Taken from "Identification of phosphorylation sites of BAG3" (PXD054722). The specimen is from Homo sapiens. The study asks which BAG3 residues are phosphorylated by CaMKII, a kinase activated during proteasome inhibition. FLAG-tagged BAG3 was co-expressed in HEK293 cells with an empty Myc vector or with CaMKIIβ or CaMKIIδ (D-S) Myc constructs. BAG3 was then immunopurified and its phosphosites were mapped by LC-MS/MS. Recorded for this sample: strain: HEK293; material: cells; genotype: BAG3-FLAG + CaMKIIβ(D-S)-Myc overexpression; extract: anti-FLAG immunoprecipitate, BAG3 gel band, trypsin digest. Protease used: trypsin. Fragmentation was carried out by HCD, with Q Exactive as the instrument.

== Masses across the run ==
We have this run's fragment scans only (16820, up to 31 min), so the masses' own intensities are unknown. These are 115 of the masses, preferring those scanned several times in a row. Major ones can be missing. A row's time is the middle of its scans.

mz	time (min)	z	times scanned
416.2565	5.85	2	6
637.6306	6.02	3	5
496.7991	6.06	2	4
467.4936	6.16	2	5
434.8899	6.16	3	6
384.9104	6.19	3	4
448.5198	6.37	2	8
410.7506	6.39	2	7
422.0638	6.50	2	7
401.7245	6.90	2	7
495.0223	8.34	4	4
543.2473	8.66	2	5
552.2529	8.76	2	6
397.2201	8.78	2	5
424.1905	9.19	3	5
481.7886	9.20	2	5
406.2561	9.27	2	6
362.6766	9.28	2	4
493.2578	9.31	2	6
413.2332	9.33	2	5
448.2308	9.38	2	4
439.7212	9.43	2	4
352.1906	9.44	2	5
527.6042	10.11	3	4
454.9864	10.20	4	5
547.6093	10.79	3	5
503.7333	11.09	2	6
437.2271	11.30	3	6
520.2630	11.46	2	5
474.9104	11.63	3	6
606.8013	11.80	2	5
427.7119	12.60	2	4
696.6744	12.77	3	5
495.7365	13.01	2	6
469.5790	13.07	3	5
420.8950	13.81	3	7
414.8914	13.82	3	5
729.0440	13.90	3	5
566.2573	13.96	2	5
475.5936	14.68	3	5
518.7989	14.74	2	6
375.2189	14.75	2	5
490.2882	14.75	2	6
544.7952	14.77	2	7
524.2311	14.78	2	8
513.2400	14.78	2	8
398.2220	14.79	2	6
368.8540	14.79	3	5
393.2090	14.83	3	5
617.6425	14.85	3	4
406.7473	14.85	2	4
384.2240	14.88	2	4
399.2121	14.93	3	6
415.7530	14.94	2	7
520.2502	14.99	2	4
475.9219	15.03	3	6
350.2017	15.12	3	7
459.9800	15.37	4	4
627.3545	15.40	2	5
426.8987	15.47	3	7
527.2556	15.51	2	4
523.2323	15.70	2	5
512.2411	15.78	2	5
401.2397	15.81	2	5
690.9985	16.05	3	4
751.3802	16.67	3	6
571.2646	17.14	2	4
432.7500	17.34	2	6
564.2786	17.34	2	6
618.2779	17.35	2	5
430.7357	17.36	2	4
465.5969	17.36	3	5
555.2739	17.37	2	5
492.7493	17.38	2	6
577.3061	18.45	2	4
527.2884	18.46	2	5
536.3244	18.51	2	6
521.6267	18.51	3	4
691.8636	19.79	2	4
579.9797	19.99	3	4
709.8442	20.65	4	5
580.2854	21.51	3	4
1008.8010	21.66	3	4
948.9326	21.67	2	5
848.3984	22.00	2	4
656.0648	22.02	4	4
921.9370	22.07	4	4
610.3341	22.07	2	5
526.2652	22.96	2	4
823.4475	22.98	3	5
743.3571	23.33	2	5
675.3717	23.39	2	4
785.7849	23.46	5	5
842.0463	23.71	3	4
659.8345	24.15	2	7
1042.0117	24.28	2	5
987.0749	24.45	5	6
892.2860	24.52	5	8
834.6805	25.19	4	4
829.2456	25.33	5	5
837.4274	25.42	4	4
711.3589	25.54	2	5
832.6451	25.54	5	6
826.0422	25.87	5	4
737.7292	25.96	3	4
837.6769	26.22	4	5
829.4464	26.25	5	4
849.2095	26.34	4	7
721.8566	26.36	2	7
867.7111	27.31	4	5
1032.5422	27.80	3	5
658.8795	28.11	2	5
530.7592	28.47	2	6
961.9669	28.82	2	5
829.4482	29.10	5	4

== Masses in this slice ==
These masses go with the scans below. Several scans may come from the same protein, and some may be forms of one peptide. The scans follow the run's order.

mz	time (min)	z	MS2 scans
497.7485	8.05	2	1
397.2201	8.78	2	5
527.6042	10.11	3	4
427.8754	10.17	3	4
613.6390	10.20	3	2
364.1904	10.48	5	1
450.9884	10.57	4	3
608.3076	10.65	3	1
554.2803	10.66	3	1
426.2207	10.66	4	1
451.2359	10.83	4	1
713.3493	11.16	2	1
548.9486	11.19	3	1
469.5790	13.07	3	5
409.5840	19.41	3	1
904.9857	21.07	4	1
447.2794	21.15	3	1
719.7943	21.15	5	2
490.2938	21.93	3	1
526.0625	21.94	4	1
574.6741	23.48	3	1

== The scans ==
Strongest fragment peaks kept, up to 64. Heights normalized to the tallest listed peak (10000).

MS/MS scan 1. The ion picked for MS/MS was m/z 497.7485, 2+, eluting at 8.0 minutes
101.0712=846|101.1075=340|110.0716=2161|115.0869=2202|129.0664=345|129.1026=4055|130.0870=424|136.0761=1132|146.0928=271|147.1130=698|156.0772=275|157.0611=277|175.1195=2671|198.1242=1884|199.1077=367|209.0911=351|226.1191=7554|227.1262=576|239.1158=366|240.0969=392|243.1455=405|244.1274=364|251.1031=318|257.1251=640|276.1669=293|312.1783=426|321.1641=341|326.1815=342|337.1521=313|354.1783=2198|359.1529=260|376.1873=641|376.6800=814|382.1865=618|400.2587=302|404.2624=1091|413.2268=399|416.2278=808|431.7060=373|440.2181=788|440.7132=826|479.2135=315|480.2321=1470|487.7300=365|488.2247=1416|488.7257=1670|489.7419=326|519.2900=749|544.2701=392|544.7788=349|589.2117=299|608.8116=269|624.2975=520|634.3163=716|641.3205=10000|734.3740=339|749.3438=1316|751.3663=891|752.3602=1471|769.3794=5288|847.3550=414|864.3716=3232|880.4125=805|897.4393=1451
Best candidate: PQQPMTHR
Confidence: 99%
Close rivals: nothing close
From: BAG family molecular chaperone regulator 3 (BAG3, O95817)
Ion assignments:
* 175.1195 = y1
* 312.1783 = y2
* 413.2268 = y3
* 544.2701 = y4
* 641.3205 = y5
* 321.1641 = y5^2
* 769.3794 = y6
* 897.4393 = y7
* 226.1191 = b2
* 354.1783 = b3
* 624.2975 = y5-NH3
* 751.3663 = y6-H2O
* 752.3602 = y6-NH3
* 376.1873 = y6-H2O^2
* 376.6800 = y6-NH3^2
* 880.4125 = y7-NH3
* 440.2181 = y7-H2O^2
* 440.7132 = y7-NH3^2
* 209.0911 = b2-NH3
* 337.1521 = b3-NH3
* 198.1242 = a2
* 326.1815 = a3
* 239.1158 = internal-TH
* 257.1251 = internal-QQ
* 101.0712 = Imm-Q
* 110.0716 = Imm-H

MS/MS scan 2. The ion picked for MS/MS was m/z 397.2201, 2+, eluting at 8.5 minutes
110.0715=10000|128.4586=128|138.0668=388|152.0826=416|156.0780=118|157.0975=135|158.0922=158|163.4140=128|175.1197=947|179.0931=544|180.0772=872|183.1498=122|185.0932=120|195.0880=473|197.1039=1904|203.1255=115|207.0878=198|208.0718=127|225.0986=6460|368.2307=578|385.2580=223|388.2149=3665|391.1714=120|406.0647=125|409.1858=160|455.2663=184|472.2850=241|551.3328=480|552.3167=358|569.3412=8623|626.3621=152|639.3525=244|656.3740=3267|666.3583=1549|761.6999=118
Best candidate: HSPSPIR
Confidence: 99%
Close rivals: nothing close
From: BAG family molecular chaperone regulator 3 (BAG3, O95817) (or a close relative)
Ion assignments:
* 175.1197 = y1
* 385.2580 = y3
* 472.2850 = y4
* 569.3412 = y5
* 656.3740 = y6
* 225.0986 = b2
* 409.1858 = b4
* 158.0922 = y1-NH3
* 368.2307 = y3-NH3
* 455.2663 = y4-NH3
* 551.3328 = y5-H2O
* 552.3167 = y5-NH3
* 639.3525 = y6-NH3
* 207.0878 = b2-H2O
* 391.1714 = b4-H2O
* 197.1039 = a2
* 388.2149 = parent-H2O^2
* 157.0975 = internal-SP-CO
* 185.0932 = internal-SP
* 110.0715 = Imm-H

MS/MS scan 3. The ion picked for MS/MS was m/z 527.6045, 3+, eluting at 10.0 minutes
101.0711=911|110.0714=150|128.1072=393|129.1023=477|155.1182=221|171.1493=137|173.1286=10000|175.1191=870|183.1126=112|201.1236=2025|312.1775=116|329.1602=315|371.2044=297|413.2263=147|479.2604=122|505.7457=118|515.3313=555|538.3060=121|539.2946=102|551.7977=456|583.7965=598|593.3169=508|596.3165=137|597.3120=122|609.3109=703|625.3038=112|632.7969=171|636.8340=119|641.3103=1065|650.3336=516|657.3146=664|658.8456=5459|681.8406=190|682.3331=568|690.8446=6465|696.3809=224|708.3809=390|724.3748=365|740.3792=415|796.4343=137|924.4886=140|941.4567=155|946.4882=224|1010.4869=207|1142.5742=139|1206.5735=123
Compared with scan 1, the neutral mass is about 586.31 Da heavier. The peaks in common include scan 1's y1, y2 and y3.
Best candidate: TVVDRPQQPM[Oxidation]THR
Confidence: 99%
Close rivals: nothing close
From: BAG family molecular chaperone regulator 3 (BAG3, O95817)
Ion assignments:
* 175.1191 = y1
* 312.1775 = y2
* 413.2263 = y3
* 657.3146 = y5
* 329.1602 = y5^2
* 1010.4869 = y8
* 505.7457 = y8^2
* 583.7965 = y9^2
* 641.3103 = y10^2
* 690.8446 = y11^2
* 740.3792 = y12^2
* 201.1236 = b2
* 796.4343 = b7
* 924.4886 = b8
* 593.3169 = y5-CH4SO
* 946.4882 = y8-CH4SO
* 551.7977 = y9-CH4SO^2
* 609.3109 = y10-CH4SO^2
* 632.7969 = y10-NH3^2
* 658.8456 = y11-CH4SO^2
* 681.8406 = y11-H2O^2
* 682.3331 = y11-NH3^2
* 708.3809 = y12-CH4SO^2
* 183.1126 = b2-H2O
* 173.1286 = a2
* 371.2044 = internal-VDR
* 101.0711 = Imm-Q
* 110.0714 = Imm-H

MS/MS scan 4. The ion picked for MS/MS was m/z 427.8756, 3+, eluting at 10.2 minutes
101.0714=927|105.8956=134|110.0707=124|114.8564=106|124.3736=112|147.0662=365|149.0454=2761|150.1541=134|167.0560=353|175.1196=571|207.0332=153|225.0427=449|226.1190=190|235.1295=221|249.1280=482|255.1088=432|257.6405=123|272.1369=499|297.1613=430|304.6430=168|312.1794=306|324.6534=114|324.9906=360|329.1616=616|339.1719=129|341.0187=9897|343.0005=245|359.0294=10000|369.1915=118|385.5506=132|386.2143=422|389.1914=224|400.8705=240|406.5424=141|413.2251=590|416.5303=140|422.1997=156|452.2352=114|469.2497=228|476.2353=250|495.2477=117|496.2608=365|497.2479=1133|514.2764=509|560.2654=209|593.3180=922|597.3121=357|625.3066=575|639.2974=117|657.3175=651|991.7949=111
Relative to scan 3, the neutral mass is about 299.19 Da lighter. Recurring here: scan 3's y1, y2, y3, y5 and y5^2. Moved by the same mass: that scan's b7 to 497.2479 (b4 here), b8 to 625.3066 (b5 here).
Best candidate: DRPQQPM[Oxidation]THR
Confidence: 99%
Close rivals: nothing close
From: BAG family molecular chaperone regulator 3 (BAG3, O95817)
Ion assignments:
* 175.1196 = y1
* 312.1794 = y2
* 413.2251 = y3
* 560.2654 = y4
* 657.3175 = y5
* 329.1616 = y5^2
* 272.1369 = b2
* 369.1915 = b3
* 497.2479 = b4
* 249.1280 = b4^2
* 625.3066 = b5
* 496.2608 = y4-CH4SO
* 593.3180 = y5-CH4SO
* 297.1613 = y5-CH4SO^2
* 255.1088 = b2-NH3
* 304.6430 = b5-NH3^2
* 597.3121 = a5
* 406.5424 = parent-CH4SO^3
* 422.1997 = parent-NH3^3
* 101.0714 = Imm-Q
* 110.0707 = Imm-H

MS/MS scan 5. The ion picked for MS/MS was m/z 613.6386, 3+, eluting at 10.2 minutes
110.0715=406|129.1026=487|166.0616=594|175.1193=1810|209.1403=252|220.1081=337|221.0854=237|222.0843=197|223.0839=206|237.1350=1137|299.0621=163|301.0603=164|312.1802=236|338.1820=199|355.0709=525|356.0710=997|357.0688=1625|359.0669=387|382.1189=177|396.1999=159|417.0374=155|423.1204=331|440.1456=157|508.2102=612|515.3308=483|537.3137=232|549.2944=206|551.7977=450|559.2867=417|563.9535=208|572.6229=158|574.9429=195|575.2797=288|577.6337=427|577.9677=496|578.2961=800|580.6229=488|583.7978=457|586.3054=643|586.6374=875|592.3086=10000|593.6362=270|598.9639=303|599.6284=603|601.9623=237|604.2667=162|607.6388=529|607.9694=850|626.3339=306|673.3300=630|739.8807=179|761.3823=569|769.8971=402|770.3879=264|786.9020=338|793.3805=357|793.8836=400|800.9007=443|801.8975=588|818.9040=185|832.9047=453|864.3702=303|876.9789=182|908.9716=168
Best candidate: VHTVVDRPQQPM[Oxidation]THR with a sodium ion in place of a proton (+21.982 Da) (unlocalised)
Confidence: 30%
Close rivals: none of these, 70%
From: BAG family molecular chaperone regulator 3 (BAG3, O95817), if the peptide is right
Ion assignments:
* 175.1193 = y1
* 312.1802 = y2
* 583.7978 = y9^2
* 801.8975 = y13^2
* 580.6229 = y14^3
* 237.1350 = b2
* 338.1820 = b3
* 673.3300 = b6
* 832.9047 = b14^2
* 396.1999 = y3-NH3
* 551.7977 = y9-CH4SO^2
* 575.2797 = y9-NH3^2
* 769.8971 = y13-CH4SO^2
* 793.3805 = y13-NH3^2
* 209.1403 = a2
* 592.3086 = parent-CH4SO^3
* 607.6388 = parent-H2O^3
* 607.9694 = parent-NH3^3
* 110.0715 = Imm-H
* 793.8836 = y13-NH3^2+i

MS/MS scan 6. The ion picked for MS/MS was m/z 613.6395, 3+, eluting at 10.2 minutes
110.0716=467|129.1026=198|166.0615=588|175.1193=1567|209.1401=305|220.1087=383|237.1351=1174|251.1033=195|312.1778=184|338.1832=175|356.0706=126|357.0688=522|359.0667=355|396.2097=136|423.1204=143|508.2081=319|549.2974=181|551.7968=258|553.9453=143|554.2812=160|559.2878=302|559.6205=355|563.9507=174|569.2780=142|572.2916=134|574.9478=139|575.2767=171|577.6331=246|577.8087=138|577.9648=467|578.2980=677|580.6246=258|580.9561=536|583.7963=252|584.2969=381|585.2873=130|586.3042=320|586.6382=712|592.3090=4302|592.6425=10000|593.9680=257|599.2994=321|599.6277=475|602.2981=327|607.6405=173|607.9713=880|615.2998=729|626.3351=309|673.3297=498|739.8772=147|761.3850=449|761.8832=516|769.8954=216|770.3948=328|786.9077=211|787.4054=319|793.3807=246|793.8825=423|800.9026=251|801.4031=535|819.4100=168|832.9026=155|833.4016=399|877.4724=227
Best candidate: VHTVVDRPQQPM[Oxidation]THR and a sodium ion in place of a proton (+21.982 Da), position not fixed by the fragments
Confidence: 25%
Close rivals: none of these, 75%
From: BAG family molecular chaperone regulator 3 (BAG3, O95817), if the peptide is right
Ion assignments:
* 175.1193 = y1
* 312.1778 = y2
* 583.7963 = y9^2
* 237.1351 = b2
* 338.1832 = b3
* 673.3297 = b6
* 832.9026 = b14^2
* 551.7968 = y9-CH4SO^2
* 793.3807 = y13-NH3^2
* 209.1401 = a2
* 592.3090 = parent-CH4SO^3
* 607.6405 = parent-H2O^3
* 607.9713 = parent-NH3^3
* 110.0716 = Imm-H
* 793.8825 = y13-NH3^2+i

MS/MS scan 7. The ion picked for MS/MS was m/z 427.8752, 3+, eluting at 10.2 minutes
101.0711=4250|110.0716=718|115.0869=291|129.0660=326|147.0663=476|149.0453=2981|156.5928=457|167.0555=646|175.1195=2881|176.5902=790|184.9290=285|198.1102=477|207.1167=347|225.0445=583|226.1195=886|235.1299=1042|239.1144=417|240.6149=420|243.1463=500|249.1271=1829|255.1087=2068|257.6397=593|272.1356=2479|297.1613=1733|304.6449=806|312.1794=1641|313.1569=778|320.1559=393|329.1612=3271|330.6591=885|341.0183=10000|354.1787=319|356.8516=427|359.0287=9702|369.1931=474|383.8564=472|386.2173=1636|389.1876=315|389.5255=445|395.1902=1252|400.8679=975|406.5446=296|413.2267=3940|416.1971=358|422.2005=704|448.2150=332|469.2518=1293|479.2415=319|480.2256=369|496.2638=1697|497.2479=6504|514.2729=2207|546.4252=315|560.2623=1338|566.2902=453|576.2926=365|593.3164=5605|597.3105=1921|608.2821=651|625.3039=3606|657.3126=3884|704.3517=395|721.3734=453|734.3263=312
The same precursor as scan 4 and at about the same time. Recurring here: that scan's b4^2, b5, y1, y2, y3, y4, y5 and y5^2.
Best candidate: DRPQQPM[Oxidation]THR
Confidence: 99%
Close rivals: nothing close
From: BAG family molecular chaperone regulator 3 (BAG3, O95817)
Ion assignments:
* 175.1195 = y1
* 312.1794 = y2
* 156.5928 = y2^2
* 413.2267 = y3
* 207.1167 = y3^2
* 560.2623 = y4
* 657.3126 = y5
* 329.1612 = y5^2
* 272.1356 = b2
* 369.1931 = b3
* 497.2479 = b4
* 249.1271 = b4^2
* 625.3039 = b5
* 313.1569 = b5^2
* 198.1102 = y3-H2O^2
* 496.2638 = y4-CH4SO
* 593.3164 = y5-CH4SO
* 297.1613 = y5-CH4SO^2
* 320.1559 = y5-H2O^2
* 721.3734 = y6-CH4SO
* 448.2150 = y7-H2O^2
* 255.1087 = b2-NH3
* 479.2415 = b4-H2O
* 480.2256 = b4-NH3
* 240.6149 = b4-NH3^2
* 608.2821 = b5-NH3
* 304.6449 = b5-NH3^2
* 704.3517 = b6-H2O
* 469.2518 = a4
* 597.3105 = a5
* 406.5446 = parent-CH4SO^3
* 422.2005 = parent-NH3^3
* 226.1195 = internal-PQ
* 239.1144 = internal-TH
* 354.1787 = internal-PQQ
* 101.0711 = Imm-Q
* 110.0716 = Imm-H

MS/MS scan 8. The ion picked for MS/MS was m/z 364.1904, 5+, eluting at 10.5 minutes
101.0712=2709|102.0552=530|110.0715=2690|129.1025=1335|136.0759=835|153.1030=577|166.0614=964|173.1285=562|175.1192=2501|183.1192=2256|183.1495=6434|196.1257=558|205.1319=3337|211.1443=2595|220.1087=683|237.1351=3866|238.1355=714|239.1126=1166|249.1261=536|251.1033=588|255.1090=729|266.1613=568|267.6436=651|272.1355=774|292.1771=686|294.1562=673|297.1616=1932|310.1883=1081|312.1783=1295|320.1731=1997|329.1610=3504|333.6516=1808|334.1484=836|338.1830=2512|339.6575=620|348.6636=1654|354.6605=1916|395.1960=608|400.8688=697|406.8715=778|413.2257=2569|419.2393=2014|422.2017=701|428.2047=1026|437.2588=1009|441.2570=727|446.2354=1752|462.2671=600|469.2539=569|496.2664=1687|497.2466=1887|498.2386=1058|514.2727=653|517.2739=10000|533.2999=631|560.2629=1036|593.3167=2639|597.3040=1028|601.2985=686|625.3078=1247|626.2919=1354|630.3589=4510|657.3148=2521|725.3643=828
Compared with scan 3, this peptide measures about 236.12 Da heavier. Recurring here: that scan's y1, y2, y3, y5 and y5^2.
Best candidate: VHTVVDRPQQPM[Oxidation]THR
Confidence: 99%
Close rivals: nothing close
From: BAG family molecular chaperone regulator 3 (BAG3, O95817)
Ion assignments:
* 175.1192 = y1
* 312.1783 = y2
* 413.2257 = y3
* 560.2629 = y4
* 657.3148 = y5
* 329.1610 = y5^2
* 237.1351 = b2
* 338.1830 = b3
* 496.2664 = y4-CH4SO
* 593.3167 = y5-CH4SO
* 297.1616 = y5-CH4SO^2
* 320.1731 = b3-H2O
* 419.2393 = b4-H2O
* 310.1883 = a3
* 497.2466 = internal-DRPQ
* 101.0712 = Imm-Q
* 110.0715 = Imm-H

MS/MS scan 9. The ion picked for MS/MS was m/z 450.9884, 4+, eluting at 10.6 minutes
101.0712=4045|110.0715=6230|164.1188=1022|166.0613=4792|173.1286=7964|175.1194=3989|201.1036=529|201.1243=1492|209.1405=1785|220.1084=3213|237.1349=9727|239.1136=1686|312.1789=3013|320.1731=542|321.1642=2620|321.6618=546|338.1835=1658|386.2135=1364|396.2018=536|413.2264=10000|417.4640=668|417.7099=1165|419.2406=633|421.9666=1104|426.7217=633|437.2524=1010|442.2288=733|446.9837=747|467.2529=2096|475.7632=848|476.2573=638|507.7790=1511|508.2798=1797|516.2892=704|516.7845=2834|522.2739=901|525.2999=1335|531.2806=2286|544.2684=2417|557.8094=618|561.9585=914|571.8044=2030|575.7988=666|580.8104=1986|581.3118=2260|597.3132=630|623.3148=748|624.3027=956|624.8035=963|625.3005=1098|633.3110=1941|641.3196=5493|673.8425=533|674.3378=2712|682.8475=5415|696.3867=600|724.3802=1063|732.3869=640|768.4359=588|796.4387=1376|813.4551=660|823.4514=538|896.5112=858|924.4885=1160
Compared with scan 8, the neutral mass is about 15.99 Da lighter. The peaks in common include that scan's b2, b3, y1, y2 and y3. Shifted by that mass, divided by the ion's charge: that scan's y4 to 544.2684, y5 to 641.3196, y5^2 to 321.1642.
Best candidate: VHTVVDRPQQPMTHR
Confidence: 99%
Close rivals: nothing close
From: BAG family molecular chaperone regulator 3 (BAG3, O95817)
Ion assignments:
* 175.1194 = y1
* 312.1789 = y2
* 413.2264 = y3
* 544.2684 = y4
* 641.3196 = y5
* 321.1642 = y5^2
* 575.7988 = y9^2
* 633.3110 = y10^2
* 682.8475 = y11^2
* 732.3869 = y12^2
* 522.2739 = y13^3
* 237.1349 = b2
* 338.1835 = b3
* 437.2524 = b4
* 516.7845 = b9^2
* 580.8104 = b10^2
* 396.2018 = y3-NH3
* 623.3148 = y5-H2O
* 624.8035 = y10-NH3^2
* 673.8425 = y11-H2O^2
* 674.3378 = y11-NH3^2
* 320.1731 = b3-H2O
* 419.2406 = b4-H2O
* 507.7790 = b9-H2O^2
* 571.8044 = b10-H2O^2
* 209.1405 = a2
* 173.1286 = internal-TV-CO
* 201.1243 = internal-TV
* 239.1136 = internal-HT
* 101.0712 = Imm-Q
* 110.0715 = Imm-H
* 508.2798 = b9-H2O^2+i
* 581.3118 = b10^2+i
* 625.3005 = y10-NH3^2+i

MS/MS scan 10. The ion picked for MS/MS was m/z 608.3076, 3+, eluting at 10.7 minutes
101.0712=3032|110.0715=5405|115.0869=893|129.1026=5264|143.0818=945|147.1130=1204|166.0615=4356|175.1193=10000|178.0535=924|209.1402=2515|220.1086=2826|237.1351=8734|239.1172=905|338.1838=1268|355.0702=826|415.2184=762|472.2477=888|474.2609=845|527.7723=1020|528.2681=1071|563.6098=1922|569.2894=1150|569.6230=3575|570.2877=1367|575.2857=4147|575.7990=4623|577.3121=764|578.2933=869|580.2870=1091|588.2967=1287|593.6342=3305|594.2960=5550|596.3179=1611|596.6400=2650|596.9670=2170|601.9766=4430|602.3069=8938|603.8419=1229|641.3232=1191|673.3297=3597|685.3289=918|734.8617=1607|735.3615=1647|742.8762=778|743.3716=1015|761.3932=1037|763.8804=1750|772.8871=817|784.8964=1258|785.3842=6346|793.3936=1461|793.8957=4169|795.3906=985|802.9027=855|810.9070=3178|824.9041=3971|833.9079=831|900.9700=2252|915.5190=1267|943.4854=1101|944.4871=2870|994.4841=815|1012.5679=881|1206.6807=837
Compared with scan 9, this peptide measures about 21.98 Da heavier. The peaks in common include scan 9's b2, b3, y1, y5 and y9^2. Shifted by that mass, divided by the ion's charge: scan 9's b9^2 to 527.7723, y12^2 to 743.3716.
Best candidate: VHTVVDRPQQPMTHR with a sodium ion in place of a proton (+21.982 Da) (unlocalised)
Confidence: 90%
Close rivals: nothing close
From: BAG family molecular chaperone regulator 3 (BAG3, O95817)
Ion assignments:
* 175.1193 = y1
* 641.3232 = y5
* 994.4841 = y8
* 575.7990 = y9^2
* 743.3716 = y12^2
* 793.8957 = y13^2
* 575.2857 = y14^3
* 237.1351 = b2
* 338.1838 = b3
* 673.3297 = b6
* 415.2184 = b7^2
* 527.7723 = b9^2
* 824.9041 = b14^2
* 685.3289 = y11-NH3^2
* 734.8617 = y12-NH3^2
* 784.8964 = y13-H2O^2
* 785.3842 = y13-NH3^2
* 209.1402 = a2
* 602.3069 = parent-H2O^3
* 101.0712 = Imm-Q
* 110.0715 = Imm-H
* 735.3615 = y12-NH3^2+i

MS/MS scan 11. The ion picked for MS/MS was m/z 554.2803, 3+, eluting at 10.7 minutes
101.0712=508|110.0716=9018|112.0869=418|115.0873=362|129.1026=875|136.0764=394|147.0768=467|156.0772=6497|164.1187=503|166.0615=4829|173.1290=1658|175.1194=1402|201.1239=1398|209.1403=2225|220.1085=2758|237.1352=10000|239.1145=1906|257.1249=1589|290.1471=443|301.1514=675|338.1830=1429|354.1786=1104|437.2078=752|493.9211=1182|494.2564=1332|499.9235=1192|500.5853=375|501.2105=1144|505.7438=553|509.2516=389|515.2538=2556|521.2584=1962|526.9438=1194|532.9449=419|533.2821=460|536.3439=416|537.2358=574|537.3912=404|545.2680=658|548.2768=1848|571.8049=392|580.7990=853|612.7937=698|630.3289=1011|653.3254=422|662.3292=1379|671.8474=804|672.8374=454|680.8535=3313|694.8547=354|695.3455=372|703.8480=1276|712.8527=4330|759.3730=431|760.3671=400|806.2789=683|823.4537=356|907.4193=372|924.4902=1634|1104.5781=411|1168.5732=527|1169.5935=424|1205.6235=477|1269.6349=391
Compared with scan 8, the neutral mass is about 156.10 Da lighter. Shared peaks include scan 8's b2 and b3. Moved by the same mass: that scan's y2 to 156.0772 (y1 here), y3 to 257.1249 (y2 here), y5 to 501.2105 (y4 here).
Best candidate: VHTVVDRPQQPM[Oxidation]TH
Confidence: 98%
Close rivals: nothing close
From: BAG family molecular chaperone regulator 3 (BAG3, O95817)
Ion assignments:
* 156.0772 = y1
* 257.1249 = y2
* 501.2105 = y4
* 505.7438 = y8^2
* 612.7937 = y10^2
* 662.3292 = y11^2
* 712.8527 = y12^2
* 521.2584 = y13^3
* 237.1352 = b2
* 338.1830 = b3
* 239.1145 = y2-H2O
* 580.7990 = y10-CH4SO^2
* 630.3289 = y11-CH4SO^2
* 653.3254 = y11-H2O^2
* 680.8535 = y12-CH4SO^2
* 703.8480 = y12-H2O^2
* 571.8049 = b10-H2O^2
* 209.1403 = a2
* 532.9449 = parent-CH4SO^3
* 548.2768 = parent-H2O^3
* 173.1290 = internal-TV-CO
* 201.1239 = internal-TV
* 354.1786 = internal-PQQ
* 101.0712 = Imm-Q
* 110.0716 = Imm-H
* 112.0869 = Imm-R-NH3
* 533.2821 = parent-CH4SO^3+i

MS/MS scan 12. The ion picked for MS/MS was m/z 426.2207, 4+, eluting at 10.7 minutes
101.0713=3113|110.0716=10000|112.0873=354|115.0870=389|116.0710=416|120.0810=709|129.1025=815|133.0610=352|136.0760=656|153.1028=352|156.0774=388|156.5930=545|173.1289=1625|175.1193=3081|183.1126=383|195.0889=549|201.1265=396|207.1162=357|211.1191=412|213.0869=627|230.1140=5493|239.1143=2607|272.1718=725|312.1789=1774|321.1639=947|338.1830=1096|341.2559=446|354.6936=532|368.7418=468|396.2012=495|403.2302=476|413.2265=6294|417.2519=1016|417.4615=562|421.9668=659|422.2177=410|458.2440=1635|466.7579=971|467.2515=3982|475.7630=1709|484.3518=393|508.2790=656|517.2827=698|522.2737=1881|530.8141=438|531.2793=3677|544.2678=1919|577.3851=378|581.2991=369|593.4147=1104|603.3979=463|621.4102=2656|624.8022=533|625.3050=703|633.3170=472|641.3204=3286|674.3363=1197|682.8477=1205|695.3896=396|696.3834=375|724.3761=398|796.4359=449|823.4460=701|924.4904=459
Against scan 9, this peptide measures about 99.07 Da lighter. Shared peaks include that scan's y2, y3, y4, y5, y5^2, y10^2, y11^2 and y13^3. Shifted by that mass, divided by the ion's charge: scan 9's b3 to 239.1143 (b2 here), b4 to 338.1830 (b3 here), b9^2 to 467.2515 (b8^2 here), b10^2 to 531.2793 (b9^2 here).
Best candidate: HTVVDRPQQPMTHR
Confidence: 99%
Close rivals: nothing close
From: BAG family molecular chaperone regulator 3 (BAG3, O95817)
Ion assignments:
* 175.1193 = y1
* 312.1789 = y2
* 156.5930 = y2^2
* 413.2265 = y3
* 207.1162 = y3^2
* 544.2678 = y4
* 641.3204 = y5
* 321.1639 = y5^2
* 633.3170 = y10^2
* 682.8477 = y11^2
* 522.2737 = y13^3
* 239.1143 = b2
* 338.1830 = b3
* 354.6936 = b6^2
* 467.2515 = b8^2
* 531.2793 = b9^2
* 396.2012 = y3-NH3
* 624.8022 = y10-NH3^2
* 674.3363 = y11-NH3^2
* 458.2440 = b8-H2O^2
* 211.1191 = a2
* 421.9668 = parent-NH3^4
* 101.0713 = Imm-Q
* 110.0716 = Imm-H
* 112.0873 = Imm-R-NH3
* 422.2177 = parent-NH3^4+i
* 625.3050 = y10-NH3^2+i

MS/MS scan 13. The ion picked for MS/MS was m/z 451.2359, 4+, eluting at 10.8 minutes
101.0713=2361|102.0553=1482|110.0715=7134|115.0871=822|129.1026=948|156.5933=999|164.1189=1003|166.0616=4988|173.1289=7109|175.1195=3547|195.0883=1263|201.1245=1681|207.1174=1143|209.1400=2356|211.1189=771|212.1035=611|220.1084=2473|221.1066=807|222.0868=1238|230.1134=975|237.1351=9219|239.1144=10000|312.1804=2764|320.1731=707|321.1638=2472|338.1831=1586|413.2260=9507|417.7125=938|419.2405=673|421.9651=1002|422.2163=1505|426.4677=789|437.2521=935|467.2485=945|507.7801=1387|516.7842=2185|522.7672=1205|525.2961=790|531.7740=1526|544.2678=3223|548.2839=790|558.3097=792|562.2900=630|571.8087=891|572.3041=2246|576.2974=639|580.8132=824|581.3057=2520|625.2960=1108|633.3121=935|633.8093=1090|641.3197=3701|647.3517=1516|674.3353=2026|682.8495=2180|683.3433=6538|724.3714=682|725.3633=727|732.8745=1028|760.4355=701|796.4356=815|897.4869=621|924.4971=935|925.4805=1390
Against scan 9, the neutral mass is about 0.99 Da heavier. The peaks in common include scan 9's b4, b9^2, y1, y2, y3, y4, y5 and y5^2. Moved by the same mass, divided by the ion's charge: that scan's b10^2 to 581.3057, y9^2 to 576.2974, y10^2 to 633.8093, y11^2 to 683.3433, y12^2 to 732.8745.
Best candidate: VHTVVDRPQQ[Deamidated]PMTHR
Confidence: 85%
Close rivals: VHTVVDRPQ[Deamidated]QPMTHR, 10%
From: BAG family molecular chaperone regulator 3 (BAG3, O95817)
Ion assignments for the leading candidate:
* 175.1195 = y1
* 312.1804 = y2
* 156.5933 = y2^2
* 413.2260 = y3
* 207.1174 = y3^2
* 544.2678 = y4
* 641.3197 = y5
* 321.1638 = y5^2
* 576.2974 = y9^2
* 633.8093 = y10^2
* 683.3433 = y11^2
* 732.8745 = y12^2
* 426.4677 = y14^4
* 237.1351 = b2
* 338.1831 = b3
* 437.2521 = b4
* 516.7842 = b9^2
* 581.3057 = b10^2
* 625.2960 = y10-NH3^2
* 674.3353 = y11-H2O^2
* 320.1731 = b3-H2O
* 419.2405 = b4-H2O
* 507.7801 = b9-H2O^2
* 572.3041 = b10-H2O^2
* 209.1400 = a2
* 173.1289 = internal-TV-CO
* 201.1245 = internal-TV
* 211.1189 = internal-HT-CO
* 239.1144 = internal-HT
* 101.0713 = Imm-Q
* 110.0715 = Imm-H

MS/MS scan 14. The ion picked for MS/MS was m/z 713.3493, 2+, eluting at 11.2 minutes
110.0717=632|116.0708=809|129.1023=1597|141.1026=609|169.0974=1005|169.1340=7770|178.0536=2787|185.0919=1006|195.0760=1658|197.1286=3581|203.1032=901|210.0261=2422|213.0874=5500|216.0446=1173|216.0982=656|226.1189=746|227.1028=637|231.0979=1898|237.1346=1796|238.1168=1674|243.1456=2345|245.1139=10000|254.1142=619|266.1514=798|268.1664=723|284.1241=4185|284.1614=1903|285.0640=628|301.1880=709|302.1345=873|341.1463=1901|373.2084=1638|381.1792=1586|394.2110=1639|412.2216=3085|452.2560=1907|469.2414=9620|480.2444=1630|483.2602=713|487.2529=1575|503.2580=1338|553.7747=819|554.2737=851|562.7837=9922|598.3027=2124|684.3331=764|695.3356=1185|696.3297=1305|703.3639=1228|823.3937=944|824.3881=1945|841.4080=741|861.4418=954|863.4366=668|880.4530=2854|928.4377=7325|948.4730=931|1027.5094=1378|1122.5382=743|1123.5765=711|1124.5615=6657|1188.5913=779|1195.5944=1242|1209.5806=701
Best candidate: ETAPVSQPENKPE
Confidence: 99%
Close rivals: nothing close
From: BAG family molecular chaperone regulator 3 (BAG3, O95817)
Ion assignments:
* 245.1139 = y2
* 373.2084 = y3
* 487.2529 = y4
* 841.4080 = y7
* 928.4377 = y8
* 1027.5094 = y9
* 1124.5615 = y10
* 562.7837 = y10^2
* 1195.5944 = y11
* 598.3027 = y11^2
* 231.0979 = b2
* 302.1345 = b3
* 227.1028 = y2-H2O
* 469.2414 = y4-H2O
* 823.3937 = y7-H2O
* 824.3881 = y7-NH3
* 553.7747 = y10-H2O^2
* 554.2737 = y10-NH3^2
* 213.0874 = b2-H2O
* 284.1241 = b3-H2O
* 381.1792 = b4-H2O
* 480.2444 = b5-H2O
* 695.3356 = b7-H2O
* 203.1032 = a2
* 141.1026 = internal-AP-CO
* 169.0974 = internal-AP
* 169.1340 = internal-PV-CO
* 197.1286 = internal-PV
* 216.0982 = internal-SQ
* 226.1189 = internal-QP
* 243.1456 = internal-NK
* 266.1514 = internal-PVS-H2O
* 268.1664 = internal-APV
* 284.1614 = internal-PVS
* 341.1463 = internal-PEN
* 412.2216 = internal-PVSQ

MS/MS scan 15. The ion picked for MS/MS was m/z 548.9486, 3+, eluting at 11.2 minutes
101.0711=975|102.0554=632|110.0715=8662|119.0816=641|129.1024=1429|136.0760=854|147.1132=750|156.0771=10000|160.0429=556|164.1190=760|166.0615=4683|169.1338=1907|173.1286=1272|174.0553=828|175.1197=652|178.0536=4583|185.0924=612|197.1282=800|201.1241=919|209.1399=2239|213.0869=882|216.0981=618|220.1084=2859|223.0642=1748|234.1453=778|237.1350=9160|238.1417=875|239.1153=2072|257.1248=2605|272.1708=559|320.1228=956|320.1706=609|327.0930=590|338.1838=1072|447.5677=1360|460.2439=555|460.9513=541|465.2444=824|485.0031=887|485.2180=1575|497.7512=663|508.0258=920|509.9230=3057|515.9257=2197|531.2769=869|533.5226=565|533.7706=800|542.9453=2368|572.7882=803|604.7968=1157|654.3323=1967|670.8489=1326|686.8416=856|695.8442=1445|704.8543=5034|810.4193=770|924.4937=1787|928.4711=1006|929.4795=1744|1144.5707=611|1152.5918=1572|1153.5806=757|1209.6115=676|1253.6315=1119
Against scan 11, the neutral mass is about 16.00 Da lighter. The peaks in common include scan 11's b2, b3, y1 and y2. Shifted by that mass, divided by the ion's charge: scan 11's y4 to 485.2180, y8^2 to 497.7512, y10^2 to 604.7968, y11^2 to 654.3323, y12^2 to 704.8543.
Best candidate: VHTVVDRPQQPMTH
Confidence: 99%
Close rivals: nothing close
From: BAG family molecular chaperone regulator 3 (BAG3, O95817)
Ion assignments:
* 156.0771 = y1
* 257.1248 = y2
* 485.2180 = y4
* 497.7512 = y8^2
* 604.7968 = y10^2
* 654.3323 = y11^2
* 704.8543 = y12^2
* 515.9257 = y13^3
* 237.1350 = b2
* 338.1838 = b3
* 239.1153 = y2-H2O
* 695.8442 = y12-H2O^2
* 320.1706 = b3-H2O
* 209.1399 = a2
* 542.9453 = parent-H2O^3
* 173.1286 = internal-TV-CO
* 201.1241 = internal-TV
* 101.0711 = Imm-Q
* 110.0715 = Imm-H

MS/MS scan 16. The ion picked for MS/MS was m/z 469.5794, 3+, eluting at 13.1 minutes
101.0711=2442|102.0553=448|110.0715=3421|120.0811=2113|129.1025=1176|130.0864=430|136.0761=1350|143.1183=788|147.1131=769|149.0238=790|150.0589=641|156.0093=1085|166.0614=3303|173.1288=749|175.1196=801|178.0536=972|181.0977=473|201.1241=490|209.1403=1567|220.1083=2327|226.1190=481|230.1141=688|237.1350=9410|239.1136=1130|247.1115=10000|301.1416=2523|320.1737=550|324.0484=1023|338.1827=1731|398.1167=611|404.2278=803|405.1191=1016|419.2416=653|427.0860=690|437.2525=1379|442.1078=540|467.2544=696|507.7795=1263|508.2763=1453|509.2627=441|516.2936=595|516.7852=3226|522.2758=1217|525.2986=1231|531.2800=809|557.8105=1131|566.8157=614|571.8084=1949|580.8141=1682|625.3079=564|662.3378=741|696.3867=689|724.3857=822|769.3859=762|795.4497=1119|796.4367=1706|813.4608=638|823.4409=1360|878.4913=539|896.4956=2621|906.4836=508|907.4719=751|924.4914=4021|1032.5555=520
Against scan 15, this peptide measures about 238.11 Da lighter. Shared peaks include scan 15's b2 and b3. Moved by the same mass: scan 15's y4 to 247.1115 (y2 here).
Best candidate: VHTVVDRPQQPM
Confidence: 99%
Close rivals: nothing close
From: BAG family molecular chaperone regulator 3 (BAG3, O95817)
Ion assignments:
* 150.0589 = y1
* 247.1115 = y2
* 237.1350 = b2
* 338.1827 = b3
* 437.2525 = b4
* 404.2278 = b7^2
* 1032.5555 = b9
* 516.7852 = b9^2
* 580.8141 = b10^2
* 320.1737 = b3-H2O
* 419.2416 = b4-H2O
* 507.7795 = b9-H2O^2
* 508.2763 = b9-NH3^2
* 571.8084 = b10-H2O^2
* 209.1403 = a2
* 173.1288 = internal-TV-CO
* 201.1241 = internal-TV
* 226.1190 = internal-PQ
* 239.1136 = internal-HT
* 101.0711 = Imm-Q
* 110.0715 = Imm-H

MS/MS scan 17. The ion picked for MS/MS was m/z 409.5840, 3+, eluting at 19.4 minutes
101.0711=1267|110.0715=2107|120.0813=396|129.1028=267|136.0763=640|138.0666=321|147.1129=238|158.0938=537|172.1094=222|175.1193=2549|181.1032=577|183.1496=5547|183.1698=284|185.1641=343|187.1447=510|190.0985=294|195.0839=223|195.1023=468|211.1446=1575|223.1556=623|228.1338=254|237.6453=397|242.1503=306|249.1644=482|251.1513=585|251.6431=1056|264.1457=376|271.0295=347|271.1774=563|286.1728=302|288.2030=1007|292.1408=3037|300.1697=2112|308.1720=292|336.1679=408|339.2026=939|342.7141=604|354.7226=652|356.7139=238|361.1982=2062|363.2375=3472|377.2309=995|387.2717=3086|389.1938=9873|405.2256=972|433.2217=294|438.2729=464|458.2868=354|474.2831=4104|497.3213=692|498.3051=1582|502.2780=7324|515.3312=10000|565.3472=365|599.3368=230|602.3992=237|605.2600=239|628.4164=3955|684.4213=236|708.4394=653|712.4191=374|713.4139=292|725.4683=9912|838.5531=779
Best candidate: PPGHIPIQVIR
Confidence: 99%
Close rivals: nothing close
From: BAG family molecular chaperone regulator 3 (BAG3, O95817)
Ion assignments:
* 175.1193 = y1
* 288.2030 = y2
* 387.2717 = y3
* 515.3312 = y4
* 628.4164 = y5
* 725.4683 = y6
* 363.2375 = y6^2
* 838.5531 = y7
* 565.3472 = y10^2
* 377.2309 = y10^3
* 389.1938 = b4
* 195.1023 = b4^2
* 502.2780 = b5
* 251.6431 = b5^2
* 599.3368 = b6
* 300.1697 = b6^2
* 712.4191 = b7
* 356.7139 = b7^2
* 158.0938 = y1-NH3
* 271.1774 = y2-NH3
* 497.3213 = y4-H2O
* 498.3051 = y4-NH3
* 708.4394 = y6-NH3
* 354.7226 = y6-NH3^2
* 361.1982 = a4
* 474.2831 = a5
* 684.4213 = a7
* 183.1496 = internal-IP-CO
* 211.1446 = internal-IP
* 223.1556 = internal-HI-CO
* 228.1338 = internal-QV
* 242.1503 = internal-IQ
* 251.1513 = internal-HI
* 292.1408 = internal-PGH
* 308.1720 = internal-GHI
* 339.2026 = internal-PIQ
* 405.2256 = internal-PGHI
* 438.2729 = internal-PIQV
* 101.0711 = Imm-Q
* 110.0715 = Imm-H

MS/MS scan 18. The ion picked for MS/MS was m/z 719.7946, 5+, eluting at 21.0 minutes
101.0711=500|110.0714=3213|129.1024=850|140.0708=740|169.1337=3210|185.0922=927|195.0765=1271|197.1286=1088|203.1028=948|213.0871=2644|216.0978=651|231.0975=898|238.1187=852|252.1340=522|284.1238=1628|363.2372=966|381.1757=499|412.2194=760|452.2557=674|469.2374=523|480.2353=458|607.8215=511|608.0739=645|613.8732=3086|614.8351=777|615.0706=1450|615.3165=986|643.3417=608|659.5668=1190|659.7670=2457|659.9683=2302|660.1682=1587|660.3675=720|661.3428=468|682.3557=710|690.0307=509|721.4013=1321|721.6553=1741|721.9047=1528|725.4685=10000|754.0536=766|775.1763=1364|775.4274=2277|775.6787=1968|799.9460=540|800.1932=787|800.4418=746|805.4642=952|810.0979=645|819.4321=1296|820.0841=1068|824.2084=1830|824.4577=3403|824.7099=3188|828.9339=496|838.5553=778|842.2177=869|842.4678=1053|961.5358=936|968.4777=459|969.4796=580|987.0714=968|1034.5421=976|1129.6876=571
Against scan 17, the neutral mass is about 2368.21 Da heavier. The peaks in common include scan 17's y6, y6^2 and y7.
Best candidate: ETAPVSQPENKPESKPGPVGPELPPGHIPIQVIR
Confidence: 60%
Close rivals: none of these, 40%
From: BAG family molecular chaperone regulator 3 (BAG3, O95817), if the peptide is right
Ion assignments:
* 725.4685 = y6
* 363.2372 = y6^2
* 838.5553 = y7
* 1129.6876 = y10
* 613.8732 = y11^2
* 987.0714 = y19^2
* 805.4642 = y23^3
* 961.5358 = y27^3
* 659.5668 = y31^5
* 231.0975 = b2
* 213.0871 = b2-H2O
* 284.1238 = b3-H2O
* 381.1757 = b4-H2O
* 203.1028 = a2
* 252.1340 = internal-PGP
* 412.2194 = internal-PVSQ
* 101.0711 = Imm-Q
* 110.0714 = Imm-H
* 659.7670 = y31^5+i
* 659.9683 = y31^5+2i
* 660.1682 = y31^5+3i

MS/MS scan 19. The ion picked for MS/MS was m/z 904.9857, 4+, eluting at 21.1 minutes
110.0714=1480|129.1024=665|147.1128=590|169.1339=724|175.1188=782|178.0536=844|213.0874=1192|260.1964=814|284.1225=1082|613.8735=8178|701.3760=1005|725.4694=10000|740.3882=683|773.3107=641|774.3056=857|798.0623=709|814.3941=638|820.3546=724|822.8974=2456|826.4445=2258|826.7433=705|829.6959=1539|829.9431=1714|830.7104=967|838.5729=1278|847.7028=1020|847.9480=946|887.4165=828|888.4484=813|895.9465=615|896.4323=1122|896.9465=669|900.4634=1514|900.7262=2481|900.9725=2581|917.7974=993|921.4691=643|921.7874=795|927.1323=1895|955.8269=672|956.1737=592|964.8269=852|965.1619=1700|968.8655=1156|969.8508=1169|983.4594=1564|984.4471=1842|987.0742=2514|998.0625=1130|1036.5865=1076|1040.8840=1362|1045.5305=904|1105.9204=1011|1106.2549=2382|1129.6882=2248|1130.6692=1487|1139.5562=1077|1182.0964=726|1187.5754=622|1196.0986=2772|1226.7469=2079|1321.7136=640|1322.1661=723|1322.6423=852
Best candidate: ETAPVSQPENKPESKPGPVGPELPPGHIPIQVIR plus a sodium ion in place of a proton (+21.982 Da), site not determined
Confidence: 40%
Close rivals: none of these, 60%
From: BAG family molecular chaperone regulator 3 (BAG3, O95817), if the peptide is right
Ion assignments:
* 175.1188 = y1
* 725.4694 = y6
* 1129.6882 = y10
* 1226.7469 = y11
* 613.8735 = y11^2
* 987.0742 = y19^2
* 968.8655 = y27^3
* 822.8974 = b15^2
* 1139.5562 = b22^2
* 1196.0986 = b23^2
* 927.1323 = b27^3
* 964.8269 = b28^3
* 213.0874 = b2-H2O
* 284.1225 = b3-H2O
* 1187.5754 = b23-NH3^2
* 900.7262 = parent-NH3^4
* 110.0714 = Imm-H
* 900.9725 = parent-NH3^4+i
* 965.1619 = b28^3+i

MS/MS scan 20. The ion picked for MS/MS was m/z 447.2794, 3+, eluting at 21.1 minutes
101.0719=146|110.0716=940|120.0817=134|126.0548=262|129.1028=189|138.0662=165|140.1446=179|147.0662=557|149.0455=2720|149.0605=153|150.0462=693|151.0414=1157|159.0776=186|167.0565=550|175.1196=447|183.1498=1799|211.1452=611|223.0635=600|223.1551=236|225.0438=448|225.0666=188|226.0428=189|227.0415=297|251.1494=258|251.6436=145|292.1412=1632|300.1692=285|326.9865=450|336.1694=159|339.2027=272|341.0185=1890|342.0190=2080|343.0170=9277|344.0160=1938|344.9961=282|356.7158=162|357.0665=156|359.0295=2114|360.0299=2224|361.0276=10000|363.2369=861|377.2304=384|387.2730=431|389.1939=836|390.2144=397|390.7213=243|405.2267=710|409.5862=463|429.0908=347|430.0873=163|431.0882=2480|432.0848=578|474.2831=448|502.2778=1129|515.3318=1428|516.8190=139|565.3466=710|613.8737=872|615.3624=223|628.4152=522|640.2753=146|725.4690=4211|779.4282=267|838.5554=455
Compared with scan 17, this peptide measures about 113.09 Da heavier. The peaks in common include scan 17's y1, y3, y4, y5, y6, y6^2, y7 and y10^2. Shifted by that mass, divided by the ion's charge: scan 17's b4 to 502.2778 (b5 here), b4^2 to 251.6436 (b5^2 here), b5 to 615.3624 (b6 here), b6^2 to 356.7158 (b7^2 here).
Best candidate: LPPGHIPIQVIR
Confidence: 99%
Close rivals: nothing close
From: BAG family molecular chaperone regulator 3 (BAG3, O95817)
Ion assignments:
* 175.1196 = y1
* 387.2730 = y3
* 515.3318 = y4
* 628.4152 = y5
* 725.4690 = y6
* 363.2369 = y6^2
* 838.5554 = y7
* 516.8190 = y9^2
* 565.3466 = y10^2
* 613.8737 = y11^2
* 409.5862 = y11^3
* 211.1452 = b2
* 502.2778 = b5
* 251.6436 = b5^2
* 615.3624 = b6
* 356.7158 = b7^2
* 183.1498 = a2
* 474.2831 = a5
* 292.1412 = internal-PGH
* 339.2027 = internal-PIQ
* 389.1939 = internal-PPGH
* 405.2267 = internal-PGHI
* 101.0719 = Imm-Q
* 110.0716 = Imm-H

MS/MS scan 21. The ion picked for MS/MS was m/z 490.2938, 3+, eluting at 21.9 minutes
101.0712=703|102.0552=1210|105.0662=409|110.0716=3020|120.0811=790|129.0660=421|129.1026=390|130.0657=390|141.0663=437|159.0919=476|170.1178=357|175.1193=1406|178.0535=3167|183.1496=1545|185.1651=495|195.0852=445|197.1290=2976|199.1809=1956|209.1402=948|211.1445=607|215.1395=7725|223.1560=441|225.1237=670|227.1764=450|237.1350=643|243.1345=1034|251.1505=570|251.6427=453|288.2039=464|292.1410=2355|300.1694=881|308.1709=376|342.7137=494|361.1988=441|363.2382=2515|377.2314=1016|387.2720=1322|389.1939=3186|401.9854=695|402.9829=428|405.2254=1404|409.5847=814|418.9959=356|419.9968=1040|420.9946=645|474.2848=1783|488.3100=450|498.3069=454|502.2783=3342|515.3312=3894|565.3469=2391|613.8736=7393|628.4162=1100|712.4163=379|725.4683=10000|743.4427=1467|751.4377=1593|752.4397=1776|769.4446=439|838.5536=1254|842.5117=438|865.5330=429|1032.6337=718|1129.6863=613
Relative to scan 20, the neutral mass is about 129.04 Da heavier. Recurring here: that scan's y4, y5, y6, y6^2, y7, y10^2, y11^2 and y11^3.
Best candidate: ELPPGHIPIQVIR
Confidence: 99%
Close rivals: nothing close
From: BAG family molecular chaperone regulator 3 (BAG3, O95817)
Ion assignments:
* 175.1193 = y1
* 288.2039 = y2
* 387.2720 = y3
* 515.3312 = y4
* 628.4162 = y5
* 725.4683 = y6
* 363.2382 = y6^2
* 838.5536 = y7
* 488.3100 = y8^2
* 1032.6337 = y9
* 1129.6863 = y10
* 565.3469 = y10^2
* 377.2314 = y10^3
* 613.8736 = y11^2
* 409.5847 = y11^3
* 243.1345 = b2
* 498.3069 = y4-NH3
* 225.1237 = b2-H2O
* 102.0552 = a1
* 215.1395 = a2
* 183.1496 = internal-LP-CO
* 211.1445 = internal-LP
* 223.1560 = internal-HI-CO
* 251.1505 = internal-HI
* 292.1410 = internal-PGH
* 308.1709 = internal-GHI
* 389.1939 = internal-PPGH
* 405.2254 = internal-PGHI
* 502.2783 = internal-PPGHI
* 101.0712 = Imm-Q
* 110.0716 = Imm-H

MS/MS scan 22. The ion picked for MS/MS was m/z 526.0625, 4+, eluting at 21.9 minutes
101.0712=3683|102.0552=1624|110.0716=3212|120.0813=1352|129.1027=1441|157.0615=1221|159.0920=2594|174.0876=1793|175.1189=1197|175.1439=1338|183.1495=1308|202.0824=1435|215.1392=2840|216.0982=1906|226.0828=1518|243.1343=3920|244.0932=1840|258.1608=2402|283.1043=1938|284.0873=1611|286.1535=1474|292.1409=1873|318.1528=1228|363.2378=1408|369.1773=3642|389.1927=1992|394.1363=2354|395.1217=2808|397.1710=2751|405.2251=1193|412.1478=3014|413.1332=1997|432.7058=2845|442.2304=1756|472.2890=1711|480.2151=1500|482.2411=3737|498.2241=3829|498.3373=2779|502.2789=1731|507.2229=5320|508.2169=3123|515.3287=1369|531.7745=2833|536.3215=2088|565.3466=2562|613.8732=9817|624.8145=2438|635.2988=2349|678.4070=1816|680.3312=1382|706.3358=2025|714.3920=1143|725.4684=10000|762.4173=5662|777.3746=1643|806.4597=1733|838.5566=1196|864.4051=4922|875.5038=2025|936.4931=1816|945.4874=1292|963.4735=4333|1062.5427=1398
Relative to scan 21, the neutral mass is about 632.36 Da heavier. Shared peaks include that scan's y1, y4, y6, y6^2, y7, y10^2 and y11^2. Shifted by that mass: that scan's b2 to 875.5038 (b9 here).
Best candidate: KPGPVGPELPPGHIPIQVIR
Confidence: 90%
Close rivals: nothing close
From: BAG family molecular chaperone regulator 3 (BAG3, O95817)
Ion assignments:
* 175.1189 = y1
* 515.3287 = y4
* 725.4684 = y6
* 363.2378 = y6^2
* 838.5566 = y7
* 565.3466 = y10^2
* 613.8732 = y11^2
* 536.3215 = b6
* 762.4173 = b8
* 875.5038 = b9
* 292.1409 = internal-PGH
* 389.1927 = internal-PPGH
* 405.2251 = internal-PGHI
* 502.2789 = internal-PPGHI
* 101.0712 = Imm-Q
* 102.0552 = Imm-E
* 110.0716 = Imm-H

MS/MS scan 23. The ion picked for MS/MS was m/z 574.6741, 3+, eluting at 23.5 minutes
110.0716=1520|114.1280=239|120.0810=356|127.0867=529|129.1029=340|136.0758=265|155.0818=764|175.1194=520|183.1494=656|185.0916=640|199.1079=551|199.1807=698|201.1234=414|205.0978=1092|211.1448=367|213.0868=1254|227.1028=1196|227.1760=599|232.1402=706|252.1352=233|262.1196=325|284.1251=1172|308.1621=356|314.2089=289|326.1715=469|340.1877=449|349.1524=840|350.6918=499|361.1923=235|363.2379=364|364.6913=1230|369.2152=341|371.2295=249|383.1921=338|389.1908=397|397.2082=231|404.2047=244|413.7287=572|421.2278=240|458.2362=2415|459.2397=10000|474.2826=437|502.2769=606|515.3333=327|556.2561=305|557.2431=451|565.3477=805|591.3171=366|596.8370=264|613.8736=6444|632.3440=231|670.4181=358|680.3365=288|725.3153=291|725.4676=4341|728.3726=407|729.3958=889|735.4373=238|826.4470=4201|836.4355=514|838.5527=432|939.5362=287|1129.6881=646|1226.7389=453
Compared with scan 21, this peptide measures about 253.14 Da heavier. Shared peaks include that scan's y1, y4, y6, y6^2, y7, y10, y10^2 and y11^2.
Best candidate: VGPELPPGHIPIQVIR
Confidence: 90%
Close rivals: nothing close
From: BAG family molecular chaperone regulator 3 (BAG3, O95817)
Ion assignments:
* 175.1194 = y1
* 515.3333 = y4
* 725.4676 = y6
* 363.2379 = y6^2
* 838.5527 = y7
* 1129.6881 = y10
* 565.3477 = y10^2
* 1226.7389 = y11
* 613.8736 = y11^2
* 670.4181 = y12^2
* 383.1921 = b4
* 729.3958 = b8-H2O
* 129.1029 = a2
* 252.1352 = internal-PPG
* 284.1251 = internal-GPE
* 340.1877 = internal-PEL
* 389.1908 = internal-PPGH
* 397.2082 = internal-GPEL
* 502.2769 = internal-PPGHI
* 591.3171 = internal-PELPPG
* 110.0716 = Imm-H

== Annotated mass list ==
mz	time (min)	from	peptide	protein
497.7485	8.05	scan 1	PQQPMTHR	BAG3
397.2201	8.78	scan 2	HSPSPIR	BAG3 (or a close relative)
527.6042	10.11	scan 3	TVVDRPQQPM[Oxidation]THR	BAG3
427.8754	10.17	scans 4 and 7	DRPQQPM[Oxidation]THR	BAG3
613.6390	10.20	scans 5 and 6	VHTVVDRPQQPM[Oxidation]THR with a sodium ion in place of a proton (+21.982 Da) (unlocalised) (only a guess)	BAG3, if the peptide is right
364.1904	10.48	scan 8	VHTVVDRPQQPM[Oxidation]THR	BAG3
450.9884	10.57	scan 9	VHTVVDRPQQPMTHR	BAG3
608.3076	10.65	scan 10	VHTVVDRPQQPMTHR with a sodium ion in place of a proton (+21.982 Da) (unlocalised)	BAG3
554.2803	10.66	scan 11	VHTVVDRPQQPM[Oxidation]TH	BAG3
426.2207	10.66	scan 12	HTVVDRPQQPMTHR	BAG3
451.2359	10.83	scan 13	VHTVVDRPQQ[Deamidated]PMTHR (site uncertain)	BAG3
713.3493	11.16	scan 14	ETAPVSQPENKPE	BAG3
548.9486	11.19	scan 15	VHTVVDRPQQPMTH	BAG3
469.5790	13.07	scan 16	VHTVVDRPQQPM	BAG3
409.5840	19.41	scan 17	PPGHIPIQVIR	BAG3
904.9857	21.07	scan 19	ETAPVSQPENKPESKPGPVGPELPPGHIPIQVIR and a sodium ion in place of a proton (+21.982 Da), position not fixed by the fragments (only a guess)	BAG3, if the peptide is right
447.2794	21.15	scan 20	LPPGHIPIQVIR	BAG3
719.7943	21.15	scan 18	ETAPVSQPENKPESKPGPVGPELPPGHIPIQVIR (uncertain)	BAG3, if the peptide is right
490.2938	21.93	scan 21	ELPPGHIPIQVIR	BAG3
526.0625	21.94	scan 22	KPGPVGPELPPGHIPIQVIR	BAG3
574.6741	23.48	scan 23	VGPELPPGHIPIQVIR	BAG3

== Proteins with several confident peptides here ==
- Scans 1, 2, 3, 4, 7, 8, 9, 10, 11, 12, 13, 14, 15, 16, 17, 20, 21, 22 and 23: 14 peptides of BAG family molecular chaperone regulator 3 (BAG3, O95817). These scans cover residues 288-322 and 324-343 of its 575 residues. 1 of the peptides could also come from a close relative. Scans 5, 6, 18 and 19 may belong here too.